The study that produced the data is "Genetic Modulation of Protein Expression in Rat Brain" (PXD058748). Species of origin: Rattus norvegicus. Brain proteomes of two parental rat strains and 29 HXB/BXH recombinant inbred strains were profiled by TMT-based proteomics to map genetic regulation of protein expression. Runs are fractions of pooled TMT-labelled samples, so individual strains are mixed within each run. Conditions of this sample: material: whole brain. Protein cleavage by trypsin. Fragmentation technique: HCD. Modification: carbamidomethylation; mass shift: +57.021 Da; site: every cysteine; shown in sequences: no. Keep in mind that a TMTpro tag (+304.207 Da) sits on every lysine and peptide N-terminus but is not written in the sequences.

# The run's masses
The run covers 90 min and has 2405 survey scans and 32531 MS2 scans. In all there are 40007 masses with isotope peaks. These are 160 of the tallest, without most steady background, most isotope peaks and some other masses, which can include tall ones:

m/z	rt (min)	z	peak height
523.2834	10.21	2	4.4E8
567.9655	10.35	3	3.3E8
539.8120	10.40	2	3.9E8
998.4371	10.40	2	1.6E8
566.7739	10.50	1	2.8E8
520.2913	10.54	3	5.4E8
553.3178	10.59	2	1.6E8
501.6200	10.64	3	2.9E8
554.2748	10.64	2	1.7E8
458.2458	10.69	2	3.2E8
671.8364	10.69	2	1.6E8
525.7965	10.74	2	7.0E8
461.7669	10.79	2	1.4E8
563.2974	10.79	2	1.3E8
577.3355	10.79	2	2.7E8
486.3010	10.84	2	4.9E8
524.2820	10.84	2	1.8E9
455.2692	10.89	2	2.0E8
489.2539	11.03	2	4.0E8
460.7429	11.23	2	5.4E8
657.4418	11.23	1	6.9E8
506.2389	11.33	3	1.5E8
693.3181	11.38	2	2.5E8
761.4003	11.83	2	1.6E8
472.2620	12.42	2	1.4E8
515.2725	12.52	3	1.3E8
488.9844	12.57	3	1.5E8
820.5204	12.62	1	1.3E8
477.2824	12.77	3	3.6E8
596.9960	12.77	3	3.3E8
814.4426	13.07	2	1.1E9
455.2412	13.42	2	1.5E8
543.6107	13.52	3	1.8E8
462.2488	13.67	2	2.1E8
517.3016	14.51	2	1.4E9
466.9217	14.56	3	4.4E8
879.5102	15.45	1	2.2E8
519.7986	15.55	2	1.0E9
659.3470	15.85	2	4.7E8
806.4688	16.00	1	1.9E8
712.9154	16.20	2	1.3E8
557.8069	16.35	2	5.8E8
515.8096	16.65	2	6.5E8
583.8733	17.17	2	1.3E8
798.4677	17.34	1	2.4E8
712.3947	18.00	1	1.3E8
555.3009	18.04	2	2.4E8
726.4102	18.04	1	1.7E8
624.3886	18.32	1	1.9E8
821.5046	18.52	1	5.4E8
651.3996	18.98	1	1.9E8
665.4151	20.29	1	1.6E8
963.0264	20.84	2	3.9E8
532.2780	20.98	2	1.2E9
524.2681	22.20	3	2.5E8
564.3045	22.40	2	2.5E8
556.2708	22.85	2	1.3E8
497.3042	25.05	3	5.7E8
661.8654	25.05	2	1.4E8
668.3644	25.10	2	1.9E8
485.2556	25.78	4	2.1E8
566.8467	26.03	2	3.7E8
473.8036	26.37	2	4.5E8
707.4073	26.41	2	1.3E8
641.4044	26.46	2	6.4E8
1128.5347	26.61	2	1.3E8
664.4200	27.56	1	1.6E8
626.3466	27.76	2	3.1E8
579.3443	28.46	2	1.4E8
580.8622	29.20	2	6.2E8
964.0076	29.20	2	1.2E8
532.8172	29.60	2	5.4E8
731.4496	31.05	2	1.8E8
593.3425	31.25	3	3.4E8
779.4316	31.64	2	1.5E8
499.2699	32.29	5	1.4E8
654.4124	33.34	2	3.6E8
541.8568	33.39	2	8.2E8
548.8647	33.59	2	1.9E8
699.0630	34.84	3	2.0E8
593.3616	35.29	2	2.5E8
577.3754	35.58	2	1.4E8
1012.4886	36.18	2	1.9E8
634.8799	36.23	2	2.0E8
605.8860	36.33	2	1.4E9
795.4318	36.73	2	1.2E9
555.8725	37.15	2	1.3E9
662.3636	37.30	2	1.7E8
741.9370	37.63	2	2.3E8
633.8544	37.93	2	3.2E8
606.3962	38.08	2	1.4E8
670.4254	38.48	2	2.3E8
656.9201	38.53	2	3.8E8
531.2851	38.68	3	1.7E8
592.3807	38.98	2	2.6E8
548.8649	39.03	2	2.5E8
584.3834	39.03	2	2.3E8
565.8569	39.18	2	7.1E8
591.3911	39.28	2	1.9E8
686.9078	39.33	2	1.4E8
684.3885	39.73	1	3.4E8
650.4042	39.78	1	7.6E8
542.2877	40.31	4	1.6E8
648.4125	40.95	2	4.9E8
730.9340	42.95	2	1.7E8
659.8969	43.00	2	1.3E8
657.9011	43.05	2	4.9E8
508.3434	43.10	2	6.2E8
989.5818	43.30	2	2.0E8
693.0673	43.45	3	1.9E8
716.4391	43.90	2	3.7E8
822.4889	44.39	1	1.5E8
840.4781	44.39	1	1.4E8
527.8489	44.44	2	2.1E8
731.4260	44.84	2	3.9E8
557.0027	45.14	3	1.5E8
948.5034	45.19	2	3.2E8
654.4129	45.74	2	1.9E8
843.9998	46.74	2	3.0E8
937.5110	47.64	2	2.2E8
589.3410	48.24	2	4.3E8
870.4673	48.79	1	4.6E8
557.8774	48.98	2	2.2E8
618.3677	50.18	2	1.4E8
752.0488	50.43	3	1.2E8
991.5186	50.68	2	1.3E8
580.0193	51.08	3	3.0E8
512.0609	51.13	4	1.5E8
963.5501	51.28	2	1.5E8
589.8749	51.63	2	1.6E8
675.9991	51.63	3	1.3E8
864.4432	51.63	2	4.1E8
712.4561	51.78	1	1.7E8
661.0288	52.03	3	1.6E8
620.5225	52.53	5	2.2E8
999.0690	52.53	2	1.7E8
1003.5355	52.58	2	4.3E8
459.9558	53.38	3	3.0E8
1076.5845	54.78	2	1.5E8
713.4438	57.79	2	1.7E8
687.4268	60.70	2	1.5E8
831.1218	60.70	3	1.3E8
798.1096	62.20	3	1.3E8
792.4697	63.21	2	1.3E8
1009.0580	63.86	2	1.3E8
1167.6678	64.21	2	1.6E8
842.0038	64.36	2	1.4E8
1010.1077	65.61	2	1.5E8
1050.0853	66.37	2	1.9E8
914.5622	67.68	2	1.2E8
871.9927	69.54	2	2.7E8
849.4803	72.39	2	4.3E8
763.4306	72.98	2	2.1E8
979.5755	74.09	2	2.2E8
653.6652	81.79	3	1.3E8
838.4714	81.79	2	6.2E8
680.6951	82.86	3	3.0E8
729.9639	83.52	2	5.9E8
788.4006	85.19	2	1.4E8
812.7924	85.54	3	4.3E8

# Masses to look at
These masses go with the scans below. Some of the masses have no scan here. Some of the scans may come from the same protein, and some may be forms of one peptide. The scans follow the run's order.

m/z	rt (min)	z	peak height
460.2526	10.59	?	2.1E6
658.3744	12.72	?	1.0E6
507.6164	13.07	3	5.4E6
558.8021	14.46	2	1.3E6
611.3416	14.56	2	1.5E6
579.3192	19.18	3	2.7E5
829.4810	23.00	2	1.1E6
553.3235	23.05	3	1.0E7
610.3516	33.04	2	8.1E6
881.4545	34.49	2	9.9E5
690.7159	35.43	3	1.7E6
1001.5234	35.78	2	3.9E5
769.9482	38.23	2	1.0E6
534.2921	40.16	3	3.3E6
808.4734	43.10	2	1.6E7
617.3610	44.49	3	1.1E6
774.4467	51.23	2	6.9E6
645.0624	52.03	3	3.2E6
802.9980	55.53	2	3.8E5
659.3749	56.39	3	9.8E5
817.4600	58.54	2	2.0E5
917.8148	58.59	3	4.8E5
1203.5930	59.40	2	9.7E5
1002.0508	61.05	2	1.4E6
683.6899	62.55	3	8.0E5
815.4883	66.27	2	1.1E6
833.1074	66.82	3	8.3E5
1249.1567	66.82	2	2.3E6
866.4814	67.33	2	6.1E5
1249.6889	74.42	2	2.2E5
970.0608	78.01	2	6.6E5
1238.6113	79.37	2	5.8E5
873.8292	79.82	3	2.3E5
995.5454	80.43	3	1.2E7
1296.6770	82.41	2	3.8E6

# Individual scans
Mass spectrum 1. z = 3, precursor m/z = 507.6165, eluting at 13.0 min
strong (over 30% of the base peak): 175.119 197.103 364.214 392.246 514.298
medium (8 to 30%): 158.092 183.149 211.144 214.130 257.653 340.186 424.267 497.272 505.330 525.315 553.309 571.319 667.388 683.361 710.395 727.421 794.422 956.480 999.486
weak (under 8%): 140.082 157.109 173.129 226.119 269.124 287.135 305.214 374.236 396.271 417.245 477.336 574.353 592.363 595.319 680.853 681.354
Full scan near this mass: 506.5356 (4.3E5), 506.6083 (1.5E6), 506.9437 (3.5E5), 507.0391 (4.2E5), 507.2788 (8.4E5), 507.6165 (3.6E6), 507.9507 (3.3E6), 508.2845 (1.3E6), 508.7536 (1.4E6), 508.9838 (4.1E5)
Plausible peptides:
  SISSDGRPLER, 0.99
From: Signal-induced proliferation-associated 1-like protein 1 (Sipa1l1, O35412)
Ions assigned:
| m/z | ion |
|---|---|
| 364.214 | y6^2+ |
| 175.119 | y1 |
| 514.298 | y4 |
| 392.246 | b1 |
| 794.422 | b5 |
| 505.330 | b2 |
| 158.092 | y1-NH3 |
| 257.653 | y4^2+ |
| 710.395 | y6-NH3 |
| 214.130 | internal GR |
| 497.272 | y4-NH3 |
| 999.486 | y9-NH3 |
| 183.149 | internal PL-CO |
| 340.186 | internal PLE |
| 727.421 | y6 |
| 424.267 | internal GRPL |
| 211.144 | internal PL |
| 477.336 | a2 |
| 305.214 | tag ion |
| 417.245 | y3 |
| 592.363 | b3 |
| 574.353 | b3-H2O |
| 287.135 | y2-NH3 |
| 157.109 | y1-H2O |

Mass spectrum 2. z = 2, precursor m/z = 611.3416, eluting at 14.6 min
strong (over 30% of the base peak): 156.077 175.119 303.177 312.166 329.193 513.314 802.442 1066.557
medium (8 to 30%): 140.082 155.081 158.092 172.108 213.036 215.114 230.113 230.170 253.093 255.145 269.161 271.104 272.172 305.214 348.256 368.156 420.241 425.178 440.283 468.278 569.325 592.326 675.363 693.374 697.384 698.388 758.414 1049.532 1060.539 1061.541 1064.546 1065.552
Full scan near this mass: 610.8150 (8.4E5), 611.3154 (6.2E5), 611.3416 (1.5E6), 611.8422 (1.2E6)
Plausible peptides:
  DTATLSGPR, 0.99
From: Vacuolar protein sorting 13 homolog D (Vps13d, A0A8I6GHP9)
Ions assigned:
| m/z | ion |
|---|---|
| 312.166 | y3-NH3 |
| 802.442 | y8 |
| 175.119 | y1 |
| 329.193 | y3 |
| 255.145 | y2-NH3 |
| 158.092 | y1-NH3 |
| 305.214 | tag ion |
| 420.241 | b1 |
| 675.363 | b4-H2O |
| 693.374 | b4 |
| 592.326 | b3 |
| 272.172 | y2 |

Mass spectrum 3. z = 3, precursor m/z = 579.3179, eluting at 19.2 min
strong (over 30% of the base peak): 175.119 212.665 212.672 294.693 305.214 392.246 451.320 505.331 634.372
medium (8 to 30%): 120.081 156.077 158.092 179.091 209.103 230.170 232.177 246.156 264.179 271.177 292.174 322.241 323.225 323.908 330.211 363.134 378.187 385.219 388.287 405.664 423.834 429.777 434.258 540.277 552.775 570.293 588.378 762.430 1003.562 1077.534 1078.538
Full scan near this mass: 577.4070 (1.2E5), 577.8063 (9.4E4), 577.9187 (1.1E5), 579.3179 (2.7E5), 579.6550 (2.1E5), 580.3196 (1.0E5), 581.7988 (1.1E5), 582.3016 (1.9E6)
Plausible peptides:
  SIEQAEDAHK, 0.99
From: Human immunodeficiency virus type I enhancer-binding protein 2 homolog (Hivep2, Q00900)
Ions assigned:
| m/z | ion |
|---|---|
| 451.320 | y1 |
| 305.214 | tag ion |
| 505.331 | b2 |
| 392.246 | b1 |
| 294.693 | y2^2+ |
| 634.372 | b3 |
| 588.378 | y2 |
| 762.430 | b4 |
| 1078.538 | b7 isotope |
| 330.211 | y3^2+ |
| 1077.534 | b7 |

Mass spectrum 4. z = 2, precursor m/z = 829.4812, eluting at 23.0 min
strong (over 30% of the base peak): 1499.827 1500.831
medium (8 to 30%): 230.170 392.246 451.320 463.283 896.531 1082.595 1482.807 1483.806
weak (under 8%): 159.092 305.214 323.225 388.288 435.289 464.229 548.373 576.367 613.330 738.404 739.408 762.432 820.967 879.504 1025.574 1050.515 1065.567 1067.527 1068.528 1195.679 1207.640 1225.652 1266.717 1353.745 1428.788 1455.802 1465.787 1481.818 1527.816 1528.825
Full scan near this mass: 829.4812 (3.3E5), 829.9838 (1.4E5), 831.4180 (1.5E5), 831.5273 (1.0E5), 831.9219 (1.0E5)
Plausible peptides:
  SAIGEGMTRK, 0.99
From: V-type proton ATPase subunit B, brain isoform (Atp6v1b2, P62815)
Ions assigned:
| m/z | ion |
|---|---|
| 896.531 | y5 |
| 392.246 | b1 |
| 463.283 | b2 |
| 451.320 | y1 |
| 1082.595 | y7 |
| 305.214 | tag ion |
| 576.367 | b3 |
| 820.967 | p-NH3^2+ |
| 1266.717 | y9 |
| 548.373 | a3 |
| 762.432 | b5 |
| 1195.679 | y8 |
| 879.504 | y5-NH3 |
| 435.289 | a2 |
| 1025.574 | y6 |
| 1207.640 | b9 |
| 1065.567 | y7-NH3 |

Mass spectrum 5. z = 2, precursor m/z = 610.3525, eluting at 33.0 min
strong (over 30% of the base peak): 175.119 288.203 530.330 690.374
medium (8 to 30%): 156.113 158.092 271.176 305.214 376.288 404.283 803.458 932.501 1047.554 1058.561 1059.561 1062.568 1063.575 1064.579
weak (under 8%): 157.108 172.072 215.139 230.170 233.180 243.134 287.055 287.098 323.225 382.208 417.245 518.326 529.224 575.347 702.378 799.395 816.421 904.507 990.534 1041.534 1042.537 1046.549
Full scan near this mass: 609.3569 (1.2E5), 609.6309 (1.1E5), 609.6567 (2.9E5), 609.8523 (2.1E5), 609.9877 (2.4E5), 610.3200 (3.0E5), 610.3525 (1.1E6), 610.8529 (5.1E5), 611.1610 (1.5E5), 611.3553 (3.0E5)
Plausible peptides:
  VNGDIEIR, 0.99
From: Synapsin-3 (Syn3, O70441)
Ions assigned:
| m/z | ion |
|---|---|
| 288.203 | y2 |
| 530.330 | y4 |
| 175.119 | y1 |
| 690.374 | b4 |
| 404.283 | b1 |
| 271.176 | y2-NH3 |
| 932.501 | b6 |
| 158.092 | y1-NH3 |
| 376.288 | a1 |
| 305.214 | tag ion |
| 803.458 | b5 |
| 243.134 | internal IE |
| 287.098 | internal NGD |
| 816.421 | y7 |
| 518.326 | b2 |
| 799.395 | y7-NH3 |
| 417.245 | y3 |
| 702.378 | y6 |
| 215.139 | internal IE-CO |
| 575.347 | b3 |
| 172.072 | internal NG |
| 157.108 | y1-H2O |
| 904.507 | a6 |

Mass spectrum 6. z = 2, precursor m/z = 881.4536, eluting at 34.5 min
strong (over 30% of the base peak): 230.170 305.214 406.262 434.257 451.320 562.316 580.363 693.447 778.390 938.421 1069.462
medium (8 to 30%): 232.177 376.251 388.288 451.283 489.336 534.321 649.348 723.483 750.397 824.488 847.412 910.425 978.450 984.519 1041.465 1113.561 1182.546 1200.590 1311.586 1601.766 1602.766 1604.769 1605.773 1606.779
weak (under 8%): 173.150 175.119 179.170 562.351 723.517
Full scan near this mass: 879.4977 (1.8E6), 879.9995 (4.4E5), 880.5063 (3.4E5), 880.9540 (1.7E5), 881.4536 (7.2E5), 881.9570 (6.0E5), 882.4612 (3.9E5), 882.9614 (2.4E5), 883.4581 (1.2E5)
Plausible peptides:
  EQSECMLEK, 0.99
From: Heat shock protein family A (Hsp70) member 12B (Hspa12b, A0A8I5Y935)
Ions assigned:
| m/z | ion |
|---|---|
| 451.320 | y1 |
| 434.257 | b1 |
| 938.421 | b5 |
| 778.390 | b4 |
| 1069.462 | b6 |
| 305.214 | tag ion |
| 580.363 | y2 |
| 562.316 | b2 |
| 693.447 | y3 |
| 406.262 | a1 |
| 1182.546 | b7 |
| 1311.586 | b8 |
| 649.348 | b3 |
| 984.519 | y5 |
| 910.425 | a5 |
| 824.488 | y4 |
| 1041.465 | a6 |
| 534.321 | a2 |
| 1200.590 | y7 |
| 1113.561 | y6 |
| 750.397 | a4 |
| 562.351 | y2-H2O |

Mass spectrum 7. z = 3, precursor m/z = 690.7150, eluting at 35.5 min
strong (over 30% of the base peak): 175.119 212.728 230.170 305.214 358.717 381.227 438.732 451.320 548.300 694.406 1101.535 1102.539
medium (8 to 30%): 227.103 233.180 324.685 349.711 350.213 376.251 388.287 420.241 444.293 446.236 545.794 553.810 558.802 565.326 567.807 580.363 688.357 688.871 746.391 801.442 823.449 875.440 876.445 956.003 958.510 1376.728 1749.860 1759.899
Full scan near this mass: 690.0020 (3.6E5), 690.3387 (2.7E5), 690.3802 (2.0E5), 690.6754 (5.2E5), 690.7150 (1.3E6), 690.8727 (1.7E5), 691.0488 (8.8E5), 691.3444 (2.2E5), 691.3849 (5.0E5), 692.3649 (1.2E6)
Plausible peptides:
  DRELSQTLENEK, 0.99
From: Golgin B1 (Golgb1, G3V6A8)
Ions assigned:
| m/z | ion |
|---|---|
| 451.320 | y1 |
| 305.214 | tag ion |
| 694.406 | y3 |
| 823.449 | y4 |
| 580.363 | y2 |
| 567.807 | b7^2+ |
| 420.241 | b1 |
| 688.357 | b3-NH3 |
| 688.871 | b9^2+ |
| 801.442 | b4-NH3 |
| 558.802 | b7-H2O^2+ |
| 1376.728 | b9 |

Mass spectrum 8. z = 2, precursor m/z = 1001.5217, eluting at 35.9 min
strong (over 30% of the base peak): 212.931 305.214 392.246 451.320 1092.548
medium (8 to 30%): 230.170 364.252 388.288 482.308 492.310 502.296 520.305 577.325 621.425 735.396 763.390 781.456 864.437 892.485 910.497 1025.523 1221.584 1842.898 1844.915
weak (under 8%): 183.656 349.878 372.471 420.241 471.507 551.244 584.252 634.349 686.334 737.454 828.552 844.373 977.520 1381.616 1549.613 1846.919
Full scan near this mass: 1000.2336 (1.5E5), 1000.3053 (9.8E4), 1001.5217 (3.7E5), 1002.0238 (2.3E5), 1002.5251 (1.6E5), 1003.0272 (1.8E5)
Plausible peptides:
  SQGGETLDECGLK, 0.99
From: DmX-like protein 1 (Dmxl1, A0A8I5ZU67)
Ions assigned:
| m/z | ion |
|---|---|
| 451.320 | y1 |
| 392.246 | b1 |
| 1092.548 | b8 |
| 305.214 | tag ion |
| 763.390 | b5 |
| 621.425 | y3 |
| 781.456 | y4 |
| 864.437 | b6 |
| 520.305 | b2 |
| 910.497 | y5 |
| 502.296 | b2-H2O |
| 364.252 | a1 |
| 1221.584 | b9 |
| 1025.523 | y6 |
| 892.485 | y5-H2O |
| 492.310 | a2 |
| 735.396 | a5 |
| 577.325 | b3 |
| 1381.616 | b10 |
| 634.349 | b4 |
| 977.520 | b7 |

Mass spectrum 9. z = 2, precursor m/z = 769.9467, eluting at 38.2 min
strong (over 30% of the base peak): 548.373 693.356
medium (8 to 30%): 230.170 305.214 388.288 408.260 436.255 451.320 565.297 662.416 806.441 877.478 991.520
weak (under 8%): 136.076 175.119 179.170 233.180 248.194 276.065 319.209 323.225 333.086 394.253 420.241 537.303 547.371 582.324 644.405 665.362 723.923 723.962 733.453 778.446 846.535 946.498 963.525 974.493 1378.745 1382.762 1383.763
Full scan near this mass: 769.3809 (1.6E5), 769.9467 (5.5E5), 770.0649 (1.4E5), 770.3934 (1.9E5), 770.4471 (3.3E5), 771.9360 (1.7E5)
Plausible peptides:
  MEQLANPK, 0.99
From: Transporter (Slc6a20a, A6I4C2)
Ions assigned:
| m/z | ion |
|---|---|
| 548.373 | y2 |
| 693.356 | b3 |
| 451.320 | y1 |
| 991.520 | b6 |
| 436.255 | b1 |
| 305.214 | tag ion |
| 565.297 | b2 |
| 806.441 | b4 |
| 877.478 | b5 |
| 408.260 | a1 |
| 662.416 | y3 |
| 778.446 | a4 |
| 733.453 | y4 |
| 665.362 | a3 |
| 974.493 | b6-NH3 |
| 537.303 | a2 |
| 963.525 | a6 |
| 846.535 | y5 |
| 644.405 | y3-H2O |

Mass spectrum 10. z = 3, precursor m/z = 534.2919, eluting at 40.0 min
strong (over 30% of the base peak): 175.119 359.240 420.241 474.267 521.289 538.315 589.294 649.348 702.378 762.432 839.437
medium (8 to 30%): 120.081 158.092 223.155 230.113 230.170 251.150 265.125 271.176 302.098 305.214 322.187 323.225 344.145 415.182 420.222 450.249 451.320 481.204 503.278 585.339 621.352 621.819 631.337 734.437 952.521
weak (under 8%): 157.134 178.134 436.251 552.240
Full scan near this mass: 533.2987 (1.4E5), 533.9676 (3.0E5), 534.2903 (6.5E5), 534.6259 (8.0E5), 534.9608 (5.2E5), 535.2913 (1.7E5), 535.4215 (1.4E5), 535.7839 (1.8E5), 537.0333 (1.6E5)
Plausible peptides:
  DTQLHLDDALR, 0.99
From: Myosin-4 (Myh4, Q29RW1) (or a close relative)
Ions assigned:
| m/z | ion |
|---|---|
| 649.348 | b3 |
| 359.240 | y3 |
| 175.119 | y1 |
| 702.378 | y6 |
| 474.267 | y4 |
| 420.241 | b1 |
| 762.432 | b4 |
| 589.294 | y5 |
| 839.437 | y7 |
| 521.289 | b2 |
| 251.150 | internal LH |
| 223.155 | internal LH-CO |
| 621.352 | a3 |
| 158.092 | y1-NH3 |
| 305.214 | tag ion |
| 302.098 | internal DDA |
| 734.437 | a4 |
| 271.176 | y2-NH3 |
| 631.337 | b3-H2O |
| 503.278 | b2-H2O |
| 415.182 | internal LDDA |
| 420.222 | y7^2+ |
| 952.521 | y8 |
| 230.113 | internal TQ |
| 344.145 | internal LDD |
| 481.204 | internal HLDD |
| 621.819 | b8^2+ |
| 450.249 | b5^2+ |

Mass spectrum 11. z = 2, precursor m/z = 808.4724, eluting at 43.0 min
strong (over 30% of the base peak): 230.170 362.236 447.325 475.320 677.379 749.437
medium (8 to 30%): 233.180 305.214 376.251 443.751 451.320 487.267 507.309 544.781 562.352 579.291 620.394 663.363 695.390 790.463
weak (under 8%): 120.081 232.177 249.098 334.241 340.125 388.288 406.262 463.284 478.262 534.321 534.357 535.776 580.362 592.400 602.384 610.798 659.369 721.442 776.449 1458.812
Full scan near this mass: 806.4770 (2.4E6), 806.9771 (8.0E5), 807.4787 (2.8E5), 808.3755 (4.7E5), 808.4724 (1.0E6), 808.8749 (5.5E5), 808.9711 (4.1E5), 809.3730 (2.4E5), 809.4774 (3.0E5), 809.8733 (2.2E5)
Plausible peptides:
  ASAELFNQK, 0.90
From: Hydroxymethylglutaryl-CoA synthase, cytoplasmic (Hmgcs1, P17425)
Ions assigned:
| m/z | ion |
|---|---|
| 562.352 | y2-NH3 |
| 305.214 | tag ion |
| 663.363 | b4 |
| 451.320 | y1 |
| 376.251 | b1 |
| 463.284 | b2 |
| 776.449 | b5 |
| 120.081 | Imm-F |
| 534.321 | b3 |

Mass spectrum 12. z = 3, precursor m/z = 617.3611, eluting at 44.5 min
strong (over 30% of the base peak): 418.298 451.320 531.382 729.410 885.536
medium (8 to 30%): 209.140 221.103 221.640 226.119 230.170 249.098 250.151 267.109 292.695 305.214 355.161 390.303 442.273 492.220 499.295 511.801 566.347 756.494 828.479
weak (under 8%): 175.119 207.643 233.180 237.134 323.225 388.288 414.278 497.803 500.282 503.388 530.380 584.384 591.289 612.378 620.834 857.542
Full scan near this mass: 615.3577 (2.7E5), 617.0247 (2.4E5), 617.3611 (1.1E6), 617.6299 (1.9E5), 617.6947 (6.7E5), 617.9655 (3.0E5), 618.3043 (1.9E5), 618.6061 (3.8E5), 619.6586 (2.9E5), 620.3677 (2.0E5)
Plausible peptides:
  LLPQEHVYDK, 0.99
From: BBSome complex member BBS5 (Bbs5, A0ABK0L514)
Ions assigned:
| m/z | ion |
|---|---|
| 531.382 | b2 |
| 418.298 | b1 |
| 451.320 | y1 |
| 729.410 | y3 |
| 885.536 | b5 |
| 305.214 | tag ion |
| 566.347 | y2 |
| 756.494 | b4 |
| 226.119 | internal PQ |
| 355.161 | internal PQE |
| 390.303 | a1 |
| 209.140 | internal HV-CO |
| 511.801 | b6^2+ |
| 828.479 | y4 |
| 492.220 | internal PQEH |
| 267.109 | internal EH |
| 249.098 | internal EH-H2O |
| 237.134 | internal HV |
| 503.388 | a2 |
| 857.542 | a5 |
| 591.289 | internal PQEHV |

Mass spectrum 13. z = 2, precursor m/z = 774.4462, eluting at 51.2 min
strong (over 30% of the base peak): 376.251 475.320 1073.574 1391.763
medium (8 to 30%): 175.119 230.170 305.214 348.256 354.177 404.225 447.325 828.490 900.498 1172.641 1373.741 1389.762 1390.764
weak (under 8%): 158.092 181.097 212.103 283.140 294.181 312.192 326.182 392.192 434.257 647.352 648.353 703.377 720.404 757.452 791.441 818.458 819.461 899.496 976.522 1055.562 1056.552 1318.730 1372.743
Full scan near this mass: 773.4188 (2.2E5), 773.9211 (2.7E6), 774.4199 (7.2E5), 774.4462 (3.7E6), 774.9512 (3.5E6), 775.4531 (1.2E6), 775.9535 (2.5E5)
Plausible peptides:
  AVPGGAAPTIFSR, 0.99
From: Histidine triad nucleotide binding protein 2 (Hint2, D4AB01)
Ions assigned:
| m/z | ion |
|---|---|
| 376.251 | b1 |
| 1073.574 | y11 |
| 475.320 | b2 |
| 348.256 | a1 |
| 447.325 | a2 |
| 305.214 | tag ion |
| 175.119 | y1 |
| 354.177 | internal PGGAA |
| 1172.641 | y12 |
| 828.490 | b7 |
| 720.404 | y6 |
| 283.140 | internal PGGA |
| 703.377 | y6-NH3 |
| 158.092 | y1-NH3 |
| 1055.562 | y11-H2O |
| 757.452 | b6 |
| 976.522 | y10 |
| 294.181 | internal PTI-H2O |
| 1056.552 | y11-NH3 |
| 392.192 | y3-NH3 |
| 212.103 | internal PGG |
| 312.192 | internal PTI |
| 791.441 | y7 |

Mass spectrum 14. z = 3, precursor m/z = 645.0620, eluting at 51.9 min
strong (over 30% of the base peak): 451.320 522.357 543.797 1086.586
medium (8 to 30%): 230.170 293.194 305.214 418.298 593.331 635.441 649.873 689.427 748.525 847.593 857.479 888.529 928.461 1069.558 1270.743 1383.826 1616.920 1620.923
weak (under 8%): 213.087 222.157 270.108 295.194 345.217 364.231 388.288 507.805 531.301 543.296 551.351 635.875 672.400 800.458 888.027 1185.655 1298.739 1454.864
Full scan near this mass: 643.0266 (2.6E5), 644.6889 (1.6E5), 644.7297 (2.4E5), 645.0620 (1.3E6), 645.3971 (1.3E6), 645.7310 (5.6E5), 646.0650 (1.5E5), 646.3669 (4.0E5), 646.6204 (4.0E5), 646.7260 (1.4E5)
Plausible peptides:
  LRDQGPDVLLAK, 0.99
From: Inter alpha-trypsin inhibitor, heavy chain 4 (Itih4, F7EYF5)
Ions assigned:
| m/z | ion |
|---|---|
| 543.797 | b7^2+ |
| 522.357 | y2 |
| 451.320 | y1 |
| 1086.586 | b7 |
| 635.441 | y3 |
| 649.873 | b9^2+ |
| 593.331 | b8^2+ |
| 305.214 | tag ion |
| 1270.743 | a9 |
| 857.479 | b5-NH3 |
| 689.427 | b3 |
| 847.593 | y5 |
| 748.525 | y4 |
| 418.298 | b1 |
| 1069.558 | b7-NH3 |
| 270.108 | internal GPD |
| 345.217 | b3^2+ |
| 213.087 | internal PD |
| 1298.739 | b9 |
| 672.400 | b3-NH3 |
| 800.458 | b4-NH3 |
| 1185.655 | b8 |

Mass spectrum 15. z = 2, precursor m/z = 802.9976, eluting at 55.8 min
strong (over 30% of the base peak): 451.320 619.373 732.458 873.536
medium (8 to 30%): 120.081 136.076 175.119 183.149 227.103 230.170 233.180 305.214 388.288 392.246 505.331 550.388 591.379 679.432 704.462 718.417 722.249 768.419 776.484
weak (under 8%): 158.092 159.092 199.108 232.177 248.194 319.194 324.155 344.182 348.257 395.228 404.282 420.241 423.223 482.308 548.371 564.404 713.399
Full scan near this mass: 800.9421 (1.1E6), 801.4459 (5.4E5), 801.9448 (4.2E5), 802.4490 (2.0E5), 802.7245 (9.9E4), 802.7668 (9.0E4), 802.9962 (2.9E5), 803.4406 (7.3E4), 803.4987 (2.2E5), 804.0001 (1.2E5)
Plausible peptides:
  SLNLPPEVK, 0.99
From: Amyloid-beta A4 precursor protein-binding family A member 2 (Apba2, O35431)
Ions assigned:
| m/z | ion |
|---|---|
| 619.373 | b3 |
| 451.320 | y1 |
| 873.536 | y5 |
| 732.458 | b4 |
| 392.246 | b1 |
| 305.214 | tag ion |
| 776.484 | y4 |
| 550.388 | y2 |
| 704.462 | a4 |
| 505.331 | b2 |
| 591.379 | a3 |
| 679.432 | y3 |
| 227.103 | internal PE |
| 423.223 | internal PPEV |
| 199.108 | internal PE-CO |
| 324.155 | internal PPE |

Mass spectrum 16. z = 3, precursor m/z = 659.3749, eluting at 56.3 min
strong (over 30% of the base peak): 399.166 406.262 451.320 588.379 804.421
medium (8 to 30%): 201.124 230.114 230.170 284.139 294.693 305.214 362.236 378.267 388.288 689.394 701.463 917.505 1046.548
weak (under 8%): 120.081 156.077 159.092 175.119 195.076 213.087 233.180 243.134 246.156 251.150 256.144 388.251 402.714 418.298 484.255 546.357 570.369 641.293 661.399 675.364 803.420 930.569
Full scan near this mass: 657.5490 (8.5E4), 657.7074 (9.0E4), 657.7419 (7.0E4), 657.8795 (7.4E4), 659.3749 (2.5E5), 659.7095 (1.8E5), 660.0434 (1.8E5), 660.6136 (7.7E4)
Plausible peptides:
  TPWDIETQIHK, 0.99
From: RGD1309543 protein (Ppp1r18, G3V629)
Ions assigned:
| m/z | ion |
|---|---|
| 804.421 | b4 |
| 451.320 | y1 |
| 406.262 | b1 |
| 588.379 | y2 |
| 399.166 | internal PWD |
| 305.214 | tag ion |
| 294.693 | y2^2+ |
| 917.505 | b5 |
| 230.114 | internal TQ |
| 701.463 | y3 |
| 1046.548 | b6 |
| 689.394 | b3 |
| 284.139 | internal PW |
| 378.267 | a1 |
| 570.369 | y2-H2O |
| 661.399 | a3 |
| 256.144 | internal PW-CO |
| 243.134 | internal IE |
| 251.150 | internal IH |
| 159.092 | Imm-W |
| 641.293 | internal PWDIE |
| 930.569 | y5 |

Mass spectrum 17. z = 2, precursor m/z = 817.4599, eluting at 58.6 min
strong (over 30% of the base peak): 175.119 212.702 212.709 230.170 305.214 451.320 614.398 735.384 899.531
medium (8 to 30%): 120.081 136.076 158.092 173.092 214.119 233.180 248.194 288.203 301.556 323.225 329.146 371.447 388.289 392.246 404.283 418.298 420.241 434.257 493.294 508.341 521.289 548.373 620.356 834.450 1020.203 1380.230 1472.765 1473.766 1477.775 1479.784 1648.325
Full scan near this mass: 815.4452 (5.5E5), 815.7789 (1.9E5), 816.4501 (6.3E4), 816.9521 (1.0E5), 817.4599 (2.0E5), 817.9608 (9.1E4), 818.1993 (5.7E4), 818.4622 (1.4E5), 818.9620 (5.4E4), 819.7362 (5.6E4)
Plausible peptides:
  SEVDVADNVLLR, 0.99
From: Kinesin family member 17 (Kif17, D3ZYC9)
Ions assigned:
| m/z | ion |
|---|---|
| 614.398 | y5 |
| 175.119 | y1 |
| 305.214 | tag ion |
| 899.531 | y8 |
| 735.384 | b4 |
| 392.246 | b1 |
| 158.092 | y1-NH3 |
| 834.450 | b5 |
| 521.289 | b2 |
| 288.203 | y2 |
| 620.356 | b3 |
| 493.294 | a2 |
| 329.146 | internal DNV |

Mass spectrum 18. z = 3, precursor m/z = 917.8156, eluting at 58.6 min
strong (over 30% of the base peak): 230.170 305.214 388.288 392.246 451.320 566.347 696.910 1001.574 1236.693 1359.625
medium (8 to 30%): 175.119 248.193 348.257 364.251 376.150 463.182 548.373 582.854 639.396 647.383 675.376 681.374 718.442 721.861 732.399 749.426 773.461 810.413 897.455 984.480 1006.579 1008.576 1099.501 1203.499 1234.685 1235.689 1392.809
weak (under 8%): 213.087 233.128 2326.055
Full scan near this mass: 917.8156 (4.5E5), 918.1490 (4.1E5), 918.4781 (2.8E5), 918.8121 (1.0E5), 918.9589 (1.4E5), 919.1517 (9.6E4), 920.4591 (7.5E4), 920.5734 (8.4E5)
Plausible peptides:
  SPWGKLDPYDSSEDDK, 0.99
From: Septin-4 (Septin4, A0A096MJN4)
Ions assigned:
| m/z | ion |
|---|---|
| 451.320 | y1 |
| 392.246 | b1 |
| 305.214 | tag ion |
| 696.910 | b7^2+ |
| 566.347 | y2 |
| 1001.574 | internal PWGKLD |
| 1359.625 | y9 |
| 984.480 | y6 |
| 718.442 | internal GKLD |
| 364.251 | a1 |
| 681.374 | y3 |
| 376.150 | internal DPY |
| 639.396 | b6^2+ |
| 582.854 | b5^2+ |
| 773.461 | internal PWGK |
| 732.399 | b4 |
| 810.413 | y4 |
| 1099.501 | y7 |
| 463.182 | internal PYDS |
| 1392.809 | b7 |
| 897.455 | y5 |
| 675.376 | b3 |
| 647.383 | a3 |
| 213.087 | internal DP |

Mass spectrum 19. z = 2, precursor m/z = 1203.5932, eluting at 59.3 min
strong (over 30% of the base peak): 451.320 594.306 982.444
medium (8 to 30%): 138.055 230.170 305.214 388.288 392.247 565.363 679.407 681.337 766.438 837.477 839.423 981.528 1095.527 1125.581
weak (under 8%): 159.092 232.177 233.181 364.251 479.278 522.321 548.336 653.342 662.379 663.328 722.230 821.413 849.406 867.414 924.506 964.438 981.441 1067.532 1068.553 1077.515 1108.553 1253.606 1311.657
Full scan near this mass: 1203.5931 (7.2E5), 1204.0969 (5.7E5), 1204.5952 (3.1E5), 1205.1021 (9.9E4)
Plausible peptides:
  SSDSWDIWGSGSASNNK, 0.99
From: ADP-ribosylation factor GTPase-activating protein 1 (Arfgap1, Q62848)
Ions assigned:
| m/z | ion |
|---|---|
| 982.444 | b6 |
| 594.306 | b3 |
| 451.320 | y1 |
| 1095.527 | b7 |
| 305.214 | tag ion |
| 681.337 | b4 |
| 1125.581 | y9 |
| 392.247 | b1 |
| 766.438 | y4 |
| 565.363 | y2 |
| 679.407 | y3 |
| 839.423 | a5 |
| 837.477 | y5 |
| 981.528 | y7 |
| 867.414 | b5 |
| 1067.532 | a7 |
| 1068.553 | y8 |
| 1108.553 | y9-NH3 |
| 479.278 | b2 |
| 159.092 | Imm-W |
| 924.506 | y6 |
| 1311.657 | y10 |
| 364.251 | a1 |
| 964.438 | b6-H2O |
| 849.406 | b5-H2O |
| 548.336 | y2-NH3 |
| 653.342 | a4 |
| 1077.515 | b7-H2O |
| 663.328 | b4-H2O |
| 662.379 | y3-NH3 |

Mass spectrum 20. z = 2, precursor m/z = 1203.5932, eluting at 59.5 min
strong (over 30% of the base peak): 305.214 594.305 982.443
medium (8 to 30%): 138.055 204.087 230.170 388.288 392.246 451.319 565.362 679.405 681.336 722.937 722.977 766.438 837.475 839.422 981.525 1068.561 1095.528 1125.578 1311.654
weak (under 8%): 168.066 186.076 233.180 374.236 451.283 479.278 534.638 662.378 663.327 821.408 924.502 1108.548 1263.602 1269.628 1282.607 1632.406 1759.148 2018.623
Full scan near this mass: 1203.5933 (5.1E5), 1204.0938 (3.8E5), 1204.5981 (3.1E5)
The same precursor as scan 19 and at about the same time. Shared peaks include that scan's y3, y4, y5, y6, y7, y8, y9 and y10.
Plausible peptides:
  SSDSWDIWGSGSASNNK, 0.99
From: ADP-ribosylation factor GTPase-activating protein 1 (Arfgap1, Q62848)
Ions assigned:
| m/z | ion |
|---|---|
| 982.443 | b6 |
| 594.305 | b3 |
| 305.214 | tag ion |
| 451.319 | y1 |
| 1095.528 | b7 |
| 766.438 | y4 |
| 565.362 | y2 |
| 679.405 | y3 |
| 1125.578 | y9 |
| 681.336 | b4 |
| 392.246 | b1 |
| 1311.654 | y10 |
| 837.475 | y5 |
| 1068.561 | y8 |
| 981.525 | y7 |
| 662.378 | y3-NH3 |
| 1108.548 | y9-NH3 |
| 663.327 | b4-H2O |
| 479.278 | b2 |
| 924.502 | y6 |
| 1263.602 | b8-H2O |
| 451.283 | a2 |

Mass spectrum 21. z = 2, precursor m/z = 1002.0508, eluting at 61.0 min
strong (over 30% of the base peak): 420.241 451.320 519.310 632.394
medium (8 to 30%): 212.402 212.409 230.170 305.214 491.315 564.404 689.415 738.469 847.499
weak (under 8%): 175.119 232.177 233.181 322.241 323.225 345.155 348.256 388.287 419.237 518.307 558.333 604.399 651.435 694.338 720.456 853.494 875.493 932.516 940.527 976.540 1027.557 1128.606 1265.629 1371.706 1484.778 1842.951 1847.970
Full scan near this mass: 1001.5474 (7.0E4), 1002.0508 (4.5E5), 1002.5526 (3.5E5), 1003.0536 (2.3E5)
Plausible peptides:
  DVIGWTSSDSSLK, 0.99
From: Signal-induced proliferation-associated 1-like protein 1 (Sipa1l1, O35412)
Ions assigned:
| m/z | ion |
|---|---|
| 420.241 | b1 |
| 519.310 | b2 |
| 451.320 | y1 |
| 632.394 | b3 |
| 689.415 | b4 |
| 738.469 | y4 |
| 491.315 | a2 |
| 564.404 | y2 |
| 305.214 | tag ion |
| 847.499 | a5 |
| 1027.557 | y7 |
| 604.399 | a3 |
| 1128.606 | y8 |
| 1371.706 | y10 |
| 651.435 | y3 |
| 1265.629 | b9 |
| 875.493 | b5 |
| 940.527 | y6 |
| 976.540 | b6 |
| 853.494 | y5 |
| 345.155 | internal GWT |
| 1484.778 | y11 |
| 720.456 | y4-H2O |

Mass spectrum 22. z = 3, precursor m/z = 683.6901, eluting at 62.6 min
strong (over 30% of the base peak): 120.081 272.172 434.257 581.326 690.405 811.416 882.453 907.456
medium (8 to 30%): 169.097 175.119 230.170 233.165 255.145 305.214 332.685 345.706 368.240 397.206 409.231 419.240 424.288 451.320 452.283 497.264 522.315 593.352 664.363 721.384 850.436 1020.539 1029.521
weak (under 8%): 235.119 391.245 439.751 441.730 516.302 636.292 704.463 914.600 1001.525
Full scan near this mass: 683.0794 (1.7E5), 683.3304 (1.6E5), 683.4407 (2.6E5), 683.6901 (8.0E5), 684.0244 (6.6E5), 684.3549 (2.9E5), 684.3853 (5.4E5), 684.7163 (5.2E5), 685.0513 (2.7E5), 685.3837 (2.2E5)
Plausible peptides:
  EFTEAFLGCPAIHPR, 0.99
From: Peptidoglycan recognition protein 2 (Pglyrp2, M0R485)
Ions assigned:
| m/z | ion |
|---|---|
| 120.081 | Imm-F |
| 690.405 | y6 |
| 882.453 | b5 |
| 811.416 | b4 |
| 907.456 | y8 |
| 272.172 | y2 |
| 434.257 | b1 |
| 581.326 | b2 |
| 664.363 | b3-H2O |
| 175.119 | y1 |
| 1029.521 | b6 |
| 409.231 | y3 |
| 419.240 | internal PAIH |
| 1020.539 | y9 |
| 305.214 | tag ion |
| 593.352 | y5 |
| 169.097 | internal PA |
| 850.436 | y7 |
| 522.315 | y4 |
| 255.145 | y2-NH3 |
| 345.706 | y6^2+ |
| 1001.525 | a6 |
| 235.119 | internal HP |

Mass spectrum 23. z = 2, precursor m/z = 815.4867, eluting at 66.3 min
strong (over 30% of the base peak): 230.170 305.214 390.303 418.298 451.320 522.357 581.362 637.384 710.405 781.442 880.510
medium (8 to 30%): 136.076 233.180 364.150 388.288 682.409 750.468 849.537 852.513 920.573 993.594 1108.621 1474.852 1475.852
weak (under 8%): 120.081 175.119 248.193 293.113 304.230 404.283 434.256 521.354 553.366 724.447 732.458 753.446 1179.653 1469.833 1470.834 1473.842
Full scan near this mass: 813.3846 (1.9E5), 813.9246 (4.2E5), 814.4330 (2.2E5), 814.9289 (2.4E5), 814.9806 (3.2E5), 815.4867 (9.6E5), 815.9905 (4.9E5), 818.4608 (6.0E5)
Plausible peptides:
  LYEAVIDAK, 0.99
From: DmX-like protein 1 (Dmxl1, A0A8I5ZU67)
Ions assigned:
| m/z | ion |
|---|---|
| 418.298 | b1 |
| 522.357 | y2 |
| 781.442 | b4 |
| 880.510 | b5 |
| 710.405 | b3 |
| 451.320 | y1 |
| 390.303 | a1 |
| 305.214 | tag ion |
| 581.362 | b2 |
| 637.384 | y3 |
| 750.468 | y4 |
| 1108.621 | b7 |
| 993.594 | b6 |
| 364.150 | internal YEA |
| 852.513 | a5 |
| 682.409 | a3 |
| 849.537 | y5 |
| 136.076 | Imm-Y |
| 920.573 | y6 |
| 553.366 | a2 |
| 753.446 | a4 |
| 293.113 | internal YE |
| 1179.653 | b8 |
| 732.458 | y4-H2O |

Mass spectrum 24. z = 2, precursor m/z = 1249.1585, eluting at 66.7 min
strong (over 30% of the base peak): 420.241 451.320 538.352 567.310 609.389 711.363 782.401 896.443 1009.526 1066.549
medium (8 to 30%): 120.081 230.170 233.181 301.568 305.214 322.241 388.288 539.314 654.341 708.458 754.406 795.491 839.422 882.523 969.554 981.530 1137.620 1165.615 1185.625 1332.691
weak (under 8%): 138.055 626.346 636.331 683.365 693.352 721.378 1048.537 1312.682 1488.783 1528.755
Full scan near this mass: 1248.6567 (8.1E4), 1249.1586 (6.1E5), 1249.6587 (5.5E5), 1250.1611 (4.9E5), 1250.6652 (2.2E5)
Plausible peptides:
  DFSGAGGIGVFSESSSVASK, 0.99
From: Sodium channel protein type 2 subunit alpha (Scn2a, P04775)
Ions assigned:
| m/z | ion |
|---|---|
| 420.241 | b1 |
| 609.389 | y3 |
| 896.443 | b7 |
| 538.352 | y2 |
| 451.320 | y1 |
| 1066.549 | b9 |
| 711.363 | b4 |
| 782.401 | b5 |
| 1009.526 | b8 |
| 567.310 | b2 |
| 839.422 | b6 |
| 654.341 | b3 |
| 305.214 | tag ion |
| 754.406 | a5 |
| 969.554 | y7 |
| 795.491 | y5 |
| 981.530 | a8 |
| 708.458 | y4 |
| 1165.615 | b10 |
| 882.523 | y6 |
| 539.314 | a2 |
| 1185.625 | y9 |
| 120.081 | Imm-F |
| 1137.620 | a10 |
| 1332.691 | y10 |
| 1488.783 | y12 |
| 1312.682 | b11 |
| 1528.755 | b13 |
| 626.346 | a3 |
| 1048.537 | b9-H2O |
| 636.331 | b3-H2O |
| 693.352 | b4-H2O |
| 683.365 | a4 |

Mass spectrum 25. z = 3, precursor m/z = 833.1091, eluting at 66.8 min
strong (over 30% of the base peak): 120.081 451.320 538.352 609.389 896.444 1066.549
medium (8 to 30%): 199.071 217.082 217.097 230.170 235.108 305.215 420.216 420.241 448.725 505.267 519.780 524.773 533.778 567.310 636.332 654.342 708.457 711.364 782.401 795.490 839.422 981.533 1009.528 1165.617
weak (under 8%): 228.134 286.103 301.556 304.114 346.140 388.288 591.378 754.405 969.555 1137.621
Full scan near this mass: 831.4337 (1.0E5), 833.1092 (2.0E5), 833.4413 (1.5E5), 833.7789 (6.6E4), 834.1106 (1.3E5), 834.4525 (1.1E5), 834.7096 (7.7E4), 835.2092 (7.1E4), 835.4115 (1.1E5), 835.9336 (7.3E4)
The same neutral mass as scan 24, at another charge and at about the same time. The peaks in common include that scan's b9, b10, y1, y2, y3, y4, y5 and y7.
Plausible peptides:
  DFSGAGGIGVFSESSSVASK, 0.99
From: Sodium channel protein type 2 subunit alpha (Scn2a, P04775)
Ions assigned:
| m/z | ion |
|---|---|
| 609.389 | y3 |
| 896.444 | b7 |
| 538.352 | y2 |
| 451.320 | y1 |
| 1066.549 | b9 |
| 120.081 | Imm-F |
| 1009.528 | b8 |
| 782.401 | b5 |
| 420.241 | b1 |
| 1165.617 | b10 |
| 839.422 | b6 |
| 567.310 | b2 |
| 711.364 | b4 |
| 708.457 | y4 |
| 305.215 | tag ion |
| 199.071 | internal SE-H2O |
| 636.332 | b3-H2O |
| 217.082 | internal SE |
| 235.108 | internal FS |
| 217.097 | internal FS-H2O |
| 795.490 | y5 |
| 654.342 | b3 |
| 981.533 | a8 |
| 591.378 | y3-H2O |
| 754.405 | a5 |
| 286.103 | internal SES-H2O |
| 969.555 | y7 |
| 1137.621 | a10 |
| 304.114 | internal SES |
| 228.134 | internal GGI |

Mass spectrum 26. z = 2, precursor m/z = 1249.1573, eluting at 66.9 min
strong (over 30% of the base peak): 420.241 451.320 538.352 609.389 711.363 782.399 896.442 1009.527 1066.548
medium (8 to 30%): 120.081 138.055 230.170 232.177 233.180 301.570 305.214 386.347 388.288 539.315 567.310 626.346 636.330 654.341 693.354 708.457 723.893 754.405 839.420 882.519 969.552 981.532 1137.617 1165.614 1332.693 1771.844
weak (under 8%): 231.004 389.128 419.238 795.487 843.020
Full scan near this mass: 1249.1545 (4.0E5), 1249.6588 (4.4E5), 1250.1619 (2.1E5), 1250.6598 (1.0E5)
Same precursor as scan 24 and at about the same time. Recurring here: that scan's y1, y2, y3, y4, y5, y6, y7 and y10.
Plausible peptides:
  DFSGAGGIGVFSESSSVASK, 0.99
From: Sodium channel protein type 2 subunit alpha (Scn2a, P04775)
Ions assigned:
| m/z | ion |
|---|---|
| 420.241 | b1 |
| 609.389 | y3 |
| 896.442 | b7 |
| 538.352 | y2 |
| 451.320 | y1 |
| 1066.548 | b9 |
| 1009.527 | b8 |
| 782.399 | b5 |
| 711.363 | b4 |
| 305.214 | tag ion |
| 567.310 | b2 |
| 1165.614 | b10 |
| 981.532 | a8 |
| 754.405 | a5 |
| 654.341 | b3 |
| 839.420 | b6 |
| 120.081 | Imm-F |
| 1332.693 | y10 |
| 636.330 | b3-H2O |
| 969.552 | y7 |
| 693.354 | b4-H2O |
| 708.457 | y4 |
| 882.519 | y6 |
| 1137.617 | a10 |
| 1771.844 | b16-H2O |
| 626.346 | a3 |
| 539.315 | a2 |
| 795.487 | y5 |

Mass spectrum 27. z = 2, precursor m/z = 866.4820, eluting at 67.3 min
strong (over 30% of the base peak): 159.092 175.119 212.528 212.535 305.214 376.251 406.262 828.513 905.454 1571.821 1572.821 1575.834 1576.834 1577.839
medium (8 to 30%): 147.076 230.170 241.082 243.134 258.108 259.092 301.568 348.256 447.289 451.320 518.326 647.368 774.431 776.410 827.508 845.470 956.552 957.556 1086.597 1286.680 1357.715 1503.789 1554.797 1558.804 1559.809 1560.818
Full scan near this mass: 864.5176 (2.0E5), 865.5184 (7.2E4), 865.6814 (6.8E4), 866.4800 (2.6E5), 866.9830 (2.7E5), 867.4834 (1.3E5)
Plausible peptides:
  AAAEEELQALVQR, 0.99
From: Golgin B1 (Golgb1, G3V6A8)
Ions assigned:
| m/z | ion |
|---|---|
| 376.251 | b1 |
| 305.214 | tag ion |
| 905.454 | b6 |
| 175.119 | y1 |
| 647.368 | b4 |
| 447.289 | b2 |
| 348.256 | a1 |
| 518.326 | b3 |
| 827.508 | y7 |
| 776.410 | b5 |
| 956.552 | y8 |

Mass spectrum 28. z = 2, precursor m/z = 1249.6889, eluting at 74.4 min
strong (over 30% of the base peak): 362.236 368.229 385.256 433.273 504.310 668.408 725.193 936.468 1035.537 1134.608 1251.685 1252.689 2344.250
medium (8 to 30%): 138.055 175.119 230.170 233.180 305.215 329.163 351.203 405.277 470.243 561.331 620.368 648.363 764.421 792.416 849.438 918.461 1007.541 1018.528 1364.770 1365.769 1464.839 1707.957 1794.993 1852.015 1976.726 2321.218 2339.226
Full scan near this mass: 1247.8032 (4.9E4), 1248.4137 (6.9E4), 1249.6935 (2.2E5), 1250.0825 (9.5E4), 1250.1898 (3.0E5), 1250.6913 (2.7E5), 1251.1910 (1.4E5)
Plausible peptides:
  GAAGSGSGSVVLPAGMINPSVPIR, 0.99
From: Neurobeachin (Nbea, A0A8I6AP41)
Ions assigned:
| m/z | ion |
|---|---|
| 433.273 | b2 |
| 362.236 | b1 |
| 1251.685 | y12 |
| 668.408 | y6 |
| 936.468 | b9 |
| 385.256 | y3 |
| 504.310 | b3 |
| 1035.537 | b10 |
| 1134.608 | b11 |
| 368.229 | y3-NH3 |
| 1365.769 | y13 isotope |
| 405.277 | a2 |
| 792.416 | b7 |
| 561.331 | b4 |
| 175.119 | y1 |
| 918.461 | b9-H2O |
| 849.438 | b8 |
| 648.363 | b5 |
| 1364.770 | y13 |
| 470.243 | internal PAGMI |
| 305.215 | tag ion |
| 1007.541 | a10 |
| 764.421 | a7 |
| 620.368 | a5 |

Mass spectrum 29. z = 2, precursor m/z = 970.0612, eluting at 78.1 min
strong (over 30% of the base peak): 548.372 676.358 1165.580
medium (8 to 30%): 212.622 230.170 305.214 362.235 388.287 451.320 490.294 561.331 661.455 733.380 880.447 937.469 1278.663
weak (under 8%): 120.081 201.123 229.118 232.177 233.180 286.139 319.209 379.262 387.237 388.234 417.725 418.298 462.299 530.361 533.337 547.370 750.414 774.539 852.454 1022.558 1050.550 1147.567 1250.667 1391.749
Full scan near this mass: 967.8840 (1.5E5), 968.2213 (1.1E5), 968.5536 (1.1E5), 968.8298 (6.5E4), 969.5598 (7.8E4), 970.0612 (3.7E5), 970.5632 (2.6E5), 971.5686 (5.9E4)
Plausible peptides:
  GQADGFGLDILPK, 0.99
From: Formin 2 (Fmn2, A0A8I6AUE2)
Ions assigned:
| m/z | ion |
|---|---|
| 548.372 | y2 |
| 676.358 | b4 |
| 1165.580 | b9 |
| 451.320 | y1 |
| 490.294 | b2 |
| 305.214 | tag ion |
| 937.469 | b7 |
| 362.235 | b1 |
| 661.455 | y3 |
| 1278.663 | b10 |
| 880.447 | b6 |
| 733.380 | b5 |
| 561.331 | b3 |
| 852.454 | a6 |
| 120.081 | Imm-F |
| 1391.749 | b11 |
| 462.299 | a2 |
| 1050.550 | b8 |
| 1022.558 | a8 |
| 533.337 | a3 |
| 1147.567 | b9-H2O |
| 1250.667 | a10 |
| 201.123 | internal LD-CO |
| 774.539 | y4 |
| 229.118 | internal LD |
| 286.139 | internal GLD |
| 530.361 | y2-H2O |

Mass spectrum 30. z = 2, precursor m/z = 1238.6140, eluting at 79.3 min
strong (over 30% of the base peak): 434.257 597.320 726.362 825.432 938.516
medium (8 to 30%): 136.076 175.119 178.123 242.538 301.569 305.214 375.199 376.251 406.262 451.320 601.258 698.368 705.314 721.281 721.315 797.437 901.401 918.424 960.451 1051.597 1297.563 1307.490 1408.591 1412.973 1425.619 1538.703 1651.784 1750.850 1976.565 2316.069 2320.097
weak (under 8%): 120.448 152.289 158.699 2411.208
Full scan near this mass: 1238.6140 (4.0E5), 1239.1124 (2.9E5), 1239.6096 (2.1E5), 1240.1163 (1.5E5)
Plausible peptides:
  EYEVLLQSYENVSNEAER, 0.99
From: Golgin B1 (Golgb1, G3V6A8)
Ions assigned:
| m/z | ion |
|---|---|
| 726.362 | b3 |
| 825.432 | b4 |
| 434.257 | b1 |
| 938.516 | b5 |
| 597.320 | b2 |
| 698.368 | a3 |
| 406.262 | a1 |
| 375.199 | y3 |
| 175.119 | y1 |
| 1297.563 | y11 |
| 305.214 | tag ion |
| 918.424 | y8 |
| 136.076 | Imm-Y |
| 1538.703 | y13 |
| 1651.784 | y14 |
| 797.437 | a4 |
| 1408.591 | y12-NH3 |
| 705.314 | y6 |
| 1750.850 | y15 |
| 901.401 | y8-NH3 |
| 1425.619 | y12 |
| 601.258 | y5-NH3 |
| 1051.597 | b6 |

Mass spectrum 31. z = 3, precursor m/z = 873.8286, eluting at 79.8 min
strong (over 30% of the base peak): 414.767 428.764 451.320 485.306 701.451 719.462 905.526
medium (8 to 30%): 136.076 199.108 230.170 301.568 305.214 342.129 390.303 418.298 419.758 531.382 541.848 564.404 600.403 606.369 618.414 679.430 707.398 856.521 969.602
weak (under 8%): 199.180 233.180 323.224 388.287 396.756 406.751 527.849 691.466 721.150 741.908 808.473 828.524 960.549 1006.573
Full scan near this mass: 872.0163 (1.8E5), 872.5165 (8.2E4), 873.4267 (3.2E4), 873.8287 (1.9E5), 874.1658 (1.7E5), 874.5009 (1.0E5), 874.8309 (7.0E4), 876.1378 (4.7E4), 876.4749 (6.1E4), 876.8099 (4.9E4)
Plausible peptides:
  ILSTHLLESDSLTPEDLK, 0.99
From: Circadian locomoter output cycles protein kaput (Clock, Q9WVS9)
Ions assigned:
| m/z | ion |
|---|---|
| 428.764 | b5^2+ |
| 451.320 | y1 |
| 485.306 | b6^2+ |
| 719.462 | b4 |
| 701.451 | b4-H2O |
| 905.526 | y5 |
| 564.404 | y2 |
| 418.298 | b1 |
| 419.758 | b5-H2O^2+ |
| 531.382 | b2 |
| 541.848 | b7^2+ |
| 679.430 | y3 |
| 606.369 | b8^2+ |
| 856.521 | b5 |
| 618.414 | b3 |
| 305.214 | tag ion |
| 342.129 | internal PED |
| 199.108 | internal TP |
| 707.398 | b10^2+ |
| 600.403 | b3-H2O |
| 390.303 | a1 |
| 969.602 | b6 |
| 741.908 | b11-H2O^2+ |
| 808.473 | y4 |
| 828.524 | a5 |
| 691.466 | a4 |
| 1006.573 | y6 |

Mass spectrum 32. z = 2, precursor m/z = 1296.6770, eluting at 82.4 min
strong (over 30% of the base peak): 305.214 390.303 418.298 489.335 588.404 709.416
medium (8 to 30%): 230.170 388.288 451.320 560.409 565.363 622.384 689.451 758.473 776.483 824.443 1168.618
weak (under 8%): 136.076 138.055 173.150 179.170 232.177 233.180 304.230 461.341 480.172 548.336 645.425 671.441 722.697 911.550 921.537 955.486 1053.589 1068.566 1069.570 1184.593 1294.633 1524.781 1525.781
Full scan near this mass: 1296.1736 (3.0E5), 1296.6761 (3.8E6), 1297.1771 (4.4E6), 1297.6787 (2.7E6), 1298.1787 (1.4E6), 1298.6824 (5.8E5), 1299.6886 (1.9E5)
Plausible peptides:
  LAVTSYNDIQDLMDSGNK, 0.99
From: Kinesin-like protein KIF1A (Kif1a, F1M4A4)
Ions assigned:
| m/z | ion |
|---|---|
| 418.298 | b1 |
| 489.335 | b2 |
| 390.303 | a1 |
| 305.214 | tag ion |
| 588.404 | b3 |
| 709.416 | y4 |
| 451.320 | y1 |
| 689.451 | b4 |
| 622.384 | y3 |
| 1168.618 | b8 |
| 824.443 | y5 |
| 758.473 | b5-H2O |
| 565.363 | y2 |
| 560.409 | a3 |
| 776.483 | b5 |
| 1069.570 | y7 isotope |
| 461.341 | a2 |
| 955.486 | y6 |
| 1068.566 | y7 |
| 921.537 | b6-H2O |
| 136.076 | Imm-Y |
| 1053.589 | b7 |
| 480.172 | internal SYND |
| 548.336 | y2-NH3 |
| 671.441 | b4-H2O |
| 1525.781 | b11 isotope |
| 1294.633 | y9-NH3 |
| 1524.781 | b11 |

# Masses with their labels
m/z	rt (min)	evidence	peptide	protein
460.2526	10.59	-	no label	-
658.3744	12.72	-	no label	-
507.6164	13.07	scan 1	SISSDGRPLER	Sipa1l1
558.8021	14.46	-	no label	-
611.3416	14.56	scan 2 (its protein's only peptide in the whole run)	DTATLSGPR	Vps13d (rests on one peptide)
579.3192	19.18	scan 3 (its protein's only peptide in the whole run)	SIEQAEDAHK	Hivep2 (rests on one peptide)
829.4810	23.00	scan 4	SAIGEGMTRK	Atp6v1b2
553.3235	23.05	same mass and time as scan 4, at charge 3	SAIGEGMTRK	Atp6v1b2
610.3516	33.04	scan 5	VNGDIEIR	Syn3
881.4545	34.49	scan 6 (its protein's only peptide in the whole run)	EQSECMLEK	Hspa12b (rests on one peptide)
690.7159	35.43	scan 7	DRELSQTLENEK	Golgb1
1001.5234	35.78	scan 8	SQGGETLDECGLK	Dmxl1
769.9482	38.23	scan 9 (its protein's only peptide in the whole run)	MEQLANPK	Slc6a20a (rests on one peptide)
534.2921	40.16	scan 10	DTQLHLDDALR	Myh4 (or a close relative)
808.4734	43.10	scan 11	ASAELFNQK	Hmgcs1
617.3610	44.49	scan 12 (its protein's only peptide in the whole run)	LLPQEHVYDK	Bbs5 (rests on one peptide)
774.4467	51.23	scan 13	AVPGGAAPTIFSR	Hint2
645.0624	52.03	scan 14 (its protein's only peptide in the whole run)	LRDQGPDVLLAK	Itih4 (rests on one peptide)
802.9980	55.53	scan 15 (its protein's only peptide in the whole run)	SLNLPPEVK	Apba2 (rests on one peptide)
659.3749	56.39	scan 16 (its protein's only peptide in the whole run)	TPWDIETQIHK	Ppp1r18 (rests on one peptide)
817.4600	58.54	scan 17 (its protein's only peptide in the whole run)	SEVDVADNVLLR	Kif17 (rests on one peptide)
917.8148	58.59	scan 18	SPWGKLDPYDSSEDDK	Septin4
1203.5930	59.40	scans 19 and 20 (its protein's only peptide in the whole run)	SSDSWDIWGSGSASNNK	Arfgap1 (rests on one peptide)
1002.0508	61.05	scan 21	DVIGWTSSDSSLK	Sipa1l1
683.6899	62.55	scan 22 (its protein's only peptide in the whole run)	EFTEAFLGCPAIHPR	Pglyrp2 (rests on one peptide)
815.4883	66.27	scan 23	LYEAVIDAK	Dmxl1
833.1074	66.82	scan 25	DFSGAGGIGVFSESSSVASK	Scn2a
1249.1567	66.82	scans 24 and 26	DFSGAGGIGVFSESSSVASK	Scn2a
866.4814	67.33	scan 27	AAAEEELQALVQR	Golgb1
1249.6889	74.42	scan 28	GAAGSGSGSVVLPAGMINPSVPIR	Nbea
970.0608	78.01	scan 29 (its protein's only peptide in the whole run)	GQADGFGLDILPK	Fmn2 (rests on one peptide)
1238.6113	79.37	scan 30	EYEVLLQSYENVSNEAER	Golgb1
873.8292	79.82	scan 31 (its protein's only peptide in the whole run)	ILSTHLLESDSLTPEDLK	Clock (rests on one peptide)
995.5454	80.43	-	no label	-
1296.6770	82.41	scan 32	LAVTSYNDIQDLMDSGNK	Kif1a

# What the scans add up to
- Scans 1 and 21: 2 peptides of Signal-induced proliferation-associated 1-like protein 1 (Sipa1l1, O35412). These scans cover residues 942-954 and 1153-1163 of its 1822 residues.
- Scans 7, 27 and 30: 3 peptides of Golgin B1 (Golgb1, G3V6A8). These scans cover residues 1074-1086, 1592-1609 and 1836-1847 of its 3228 residues.
- Scans 8 and 23: 2 peptides of DmX-like protein 1 (Dmxl1, A0A8I5ZU67). These scans cover residues 772-780 and 1530-1542 of its 3064 residues.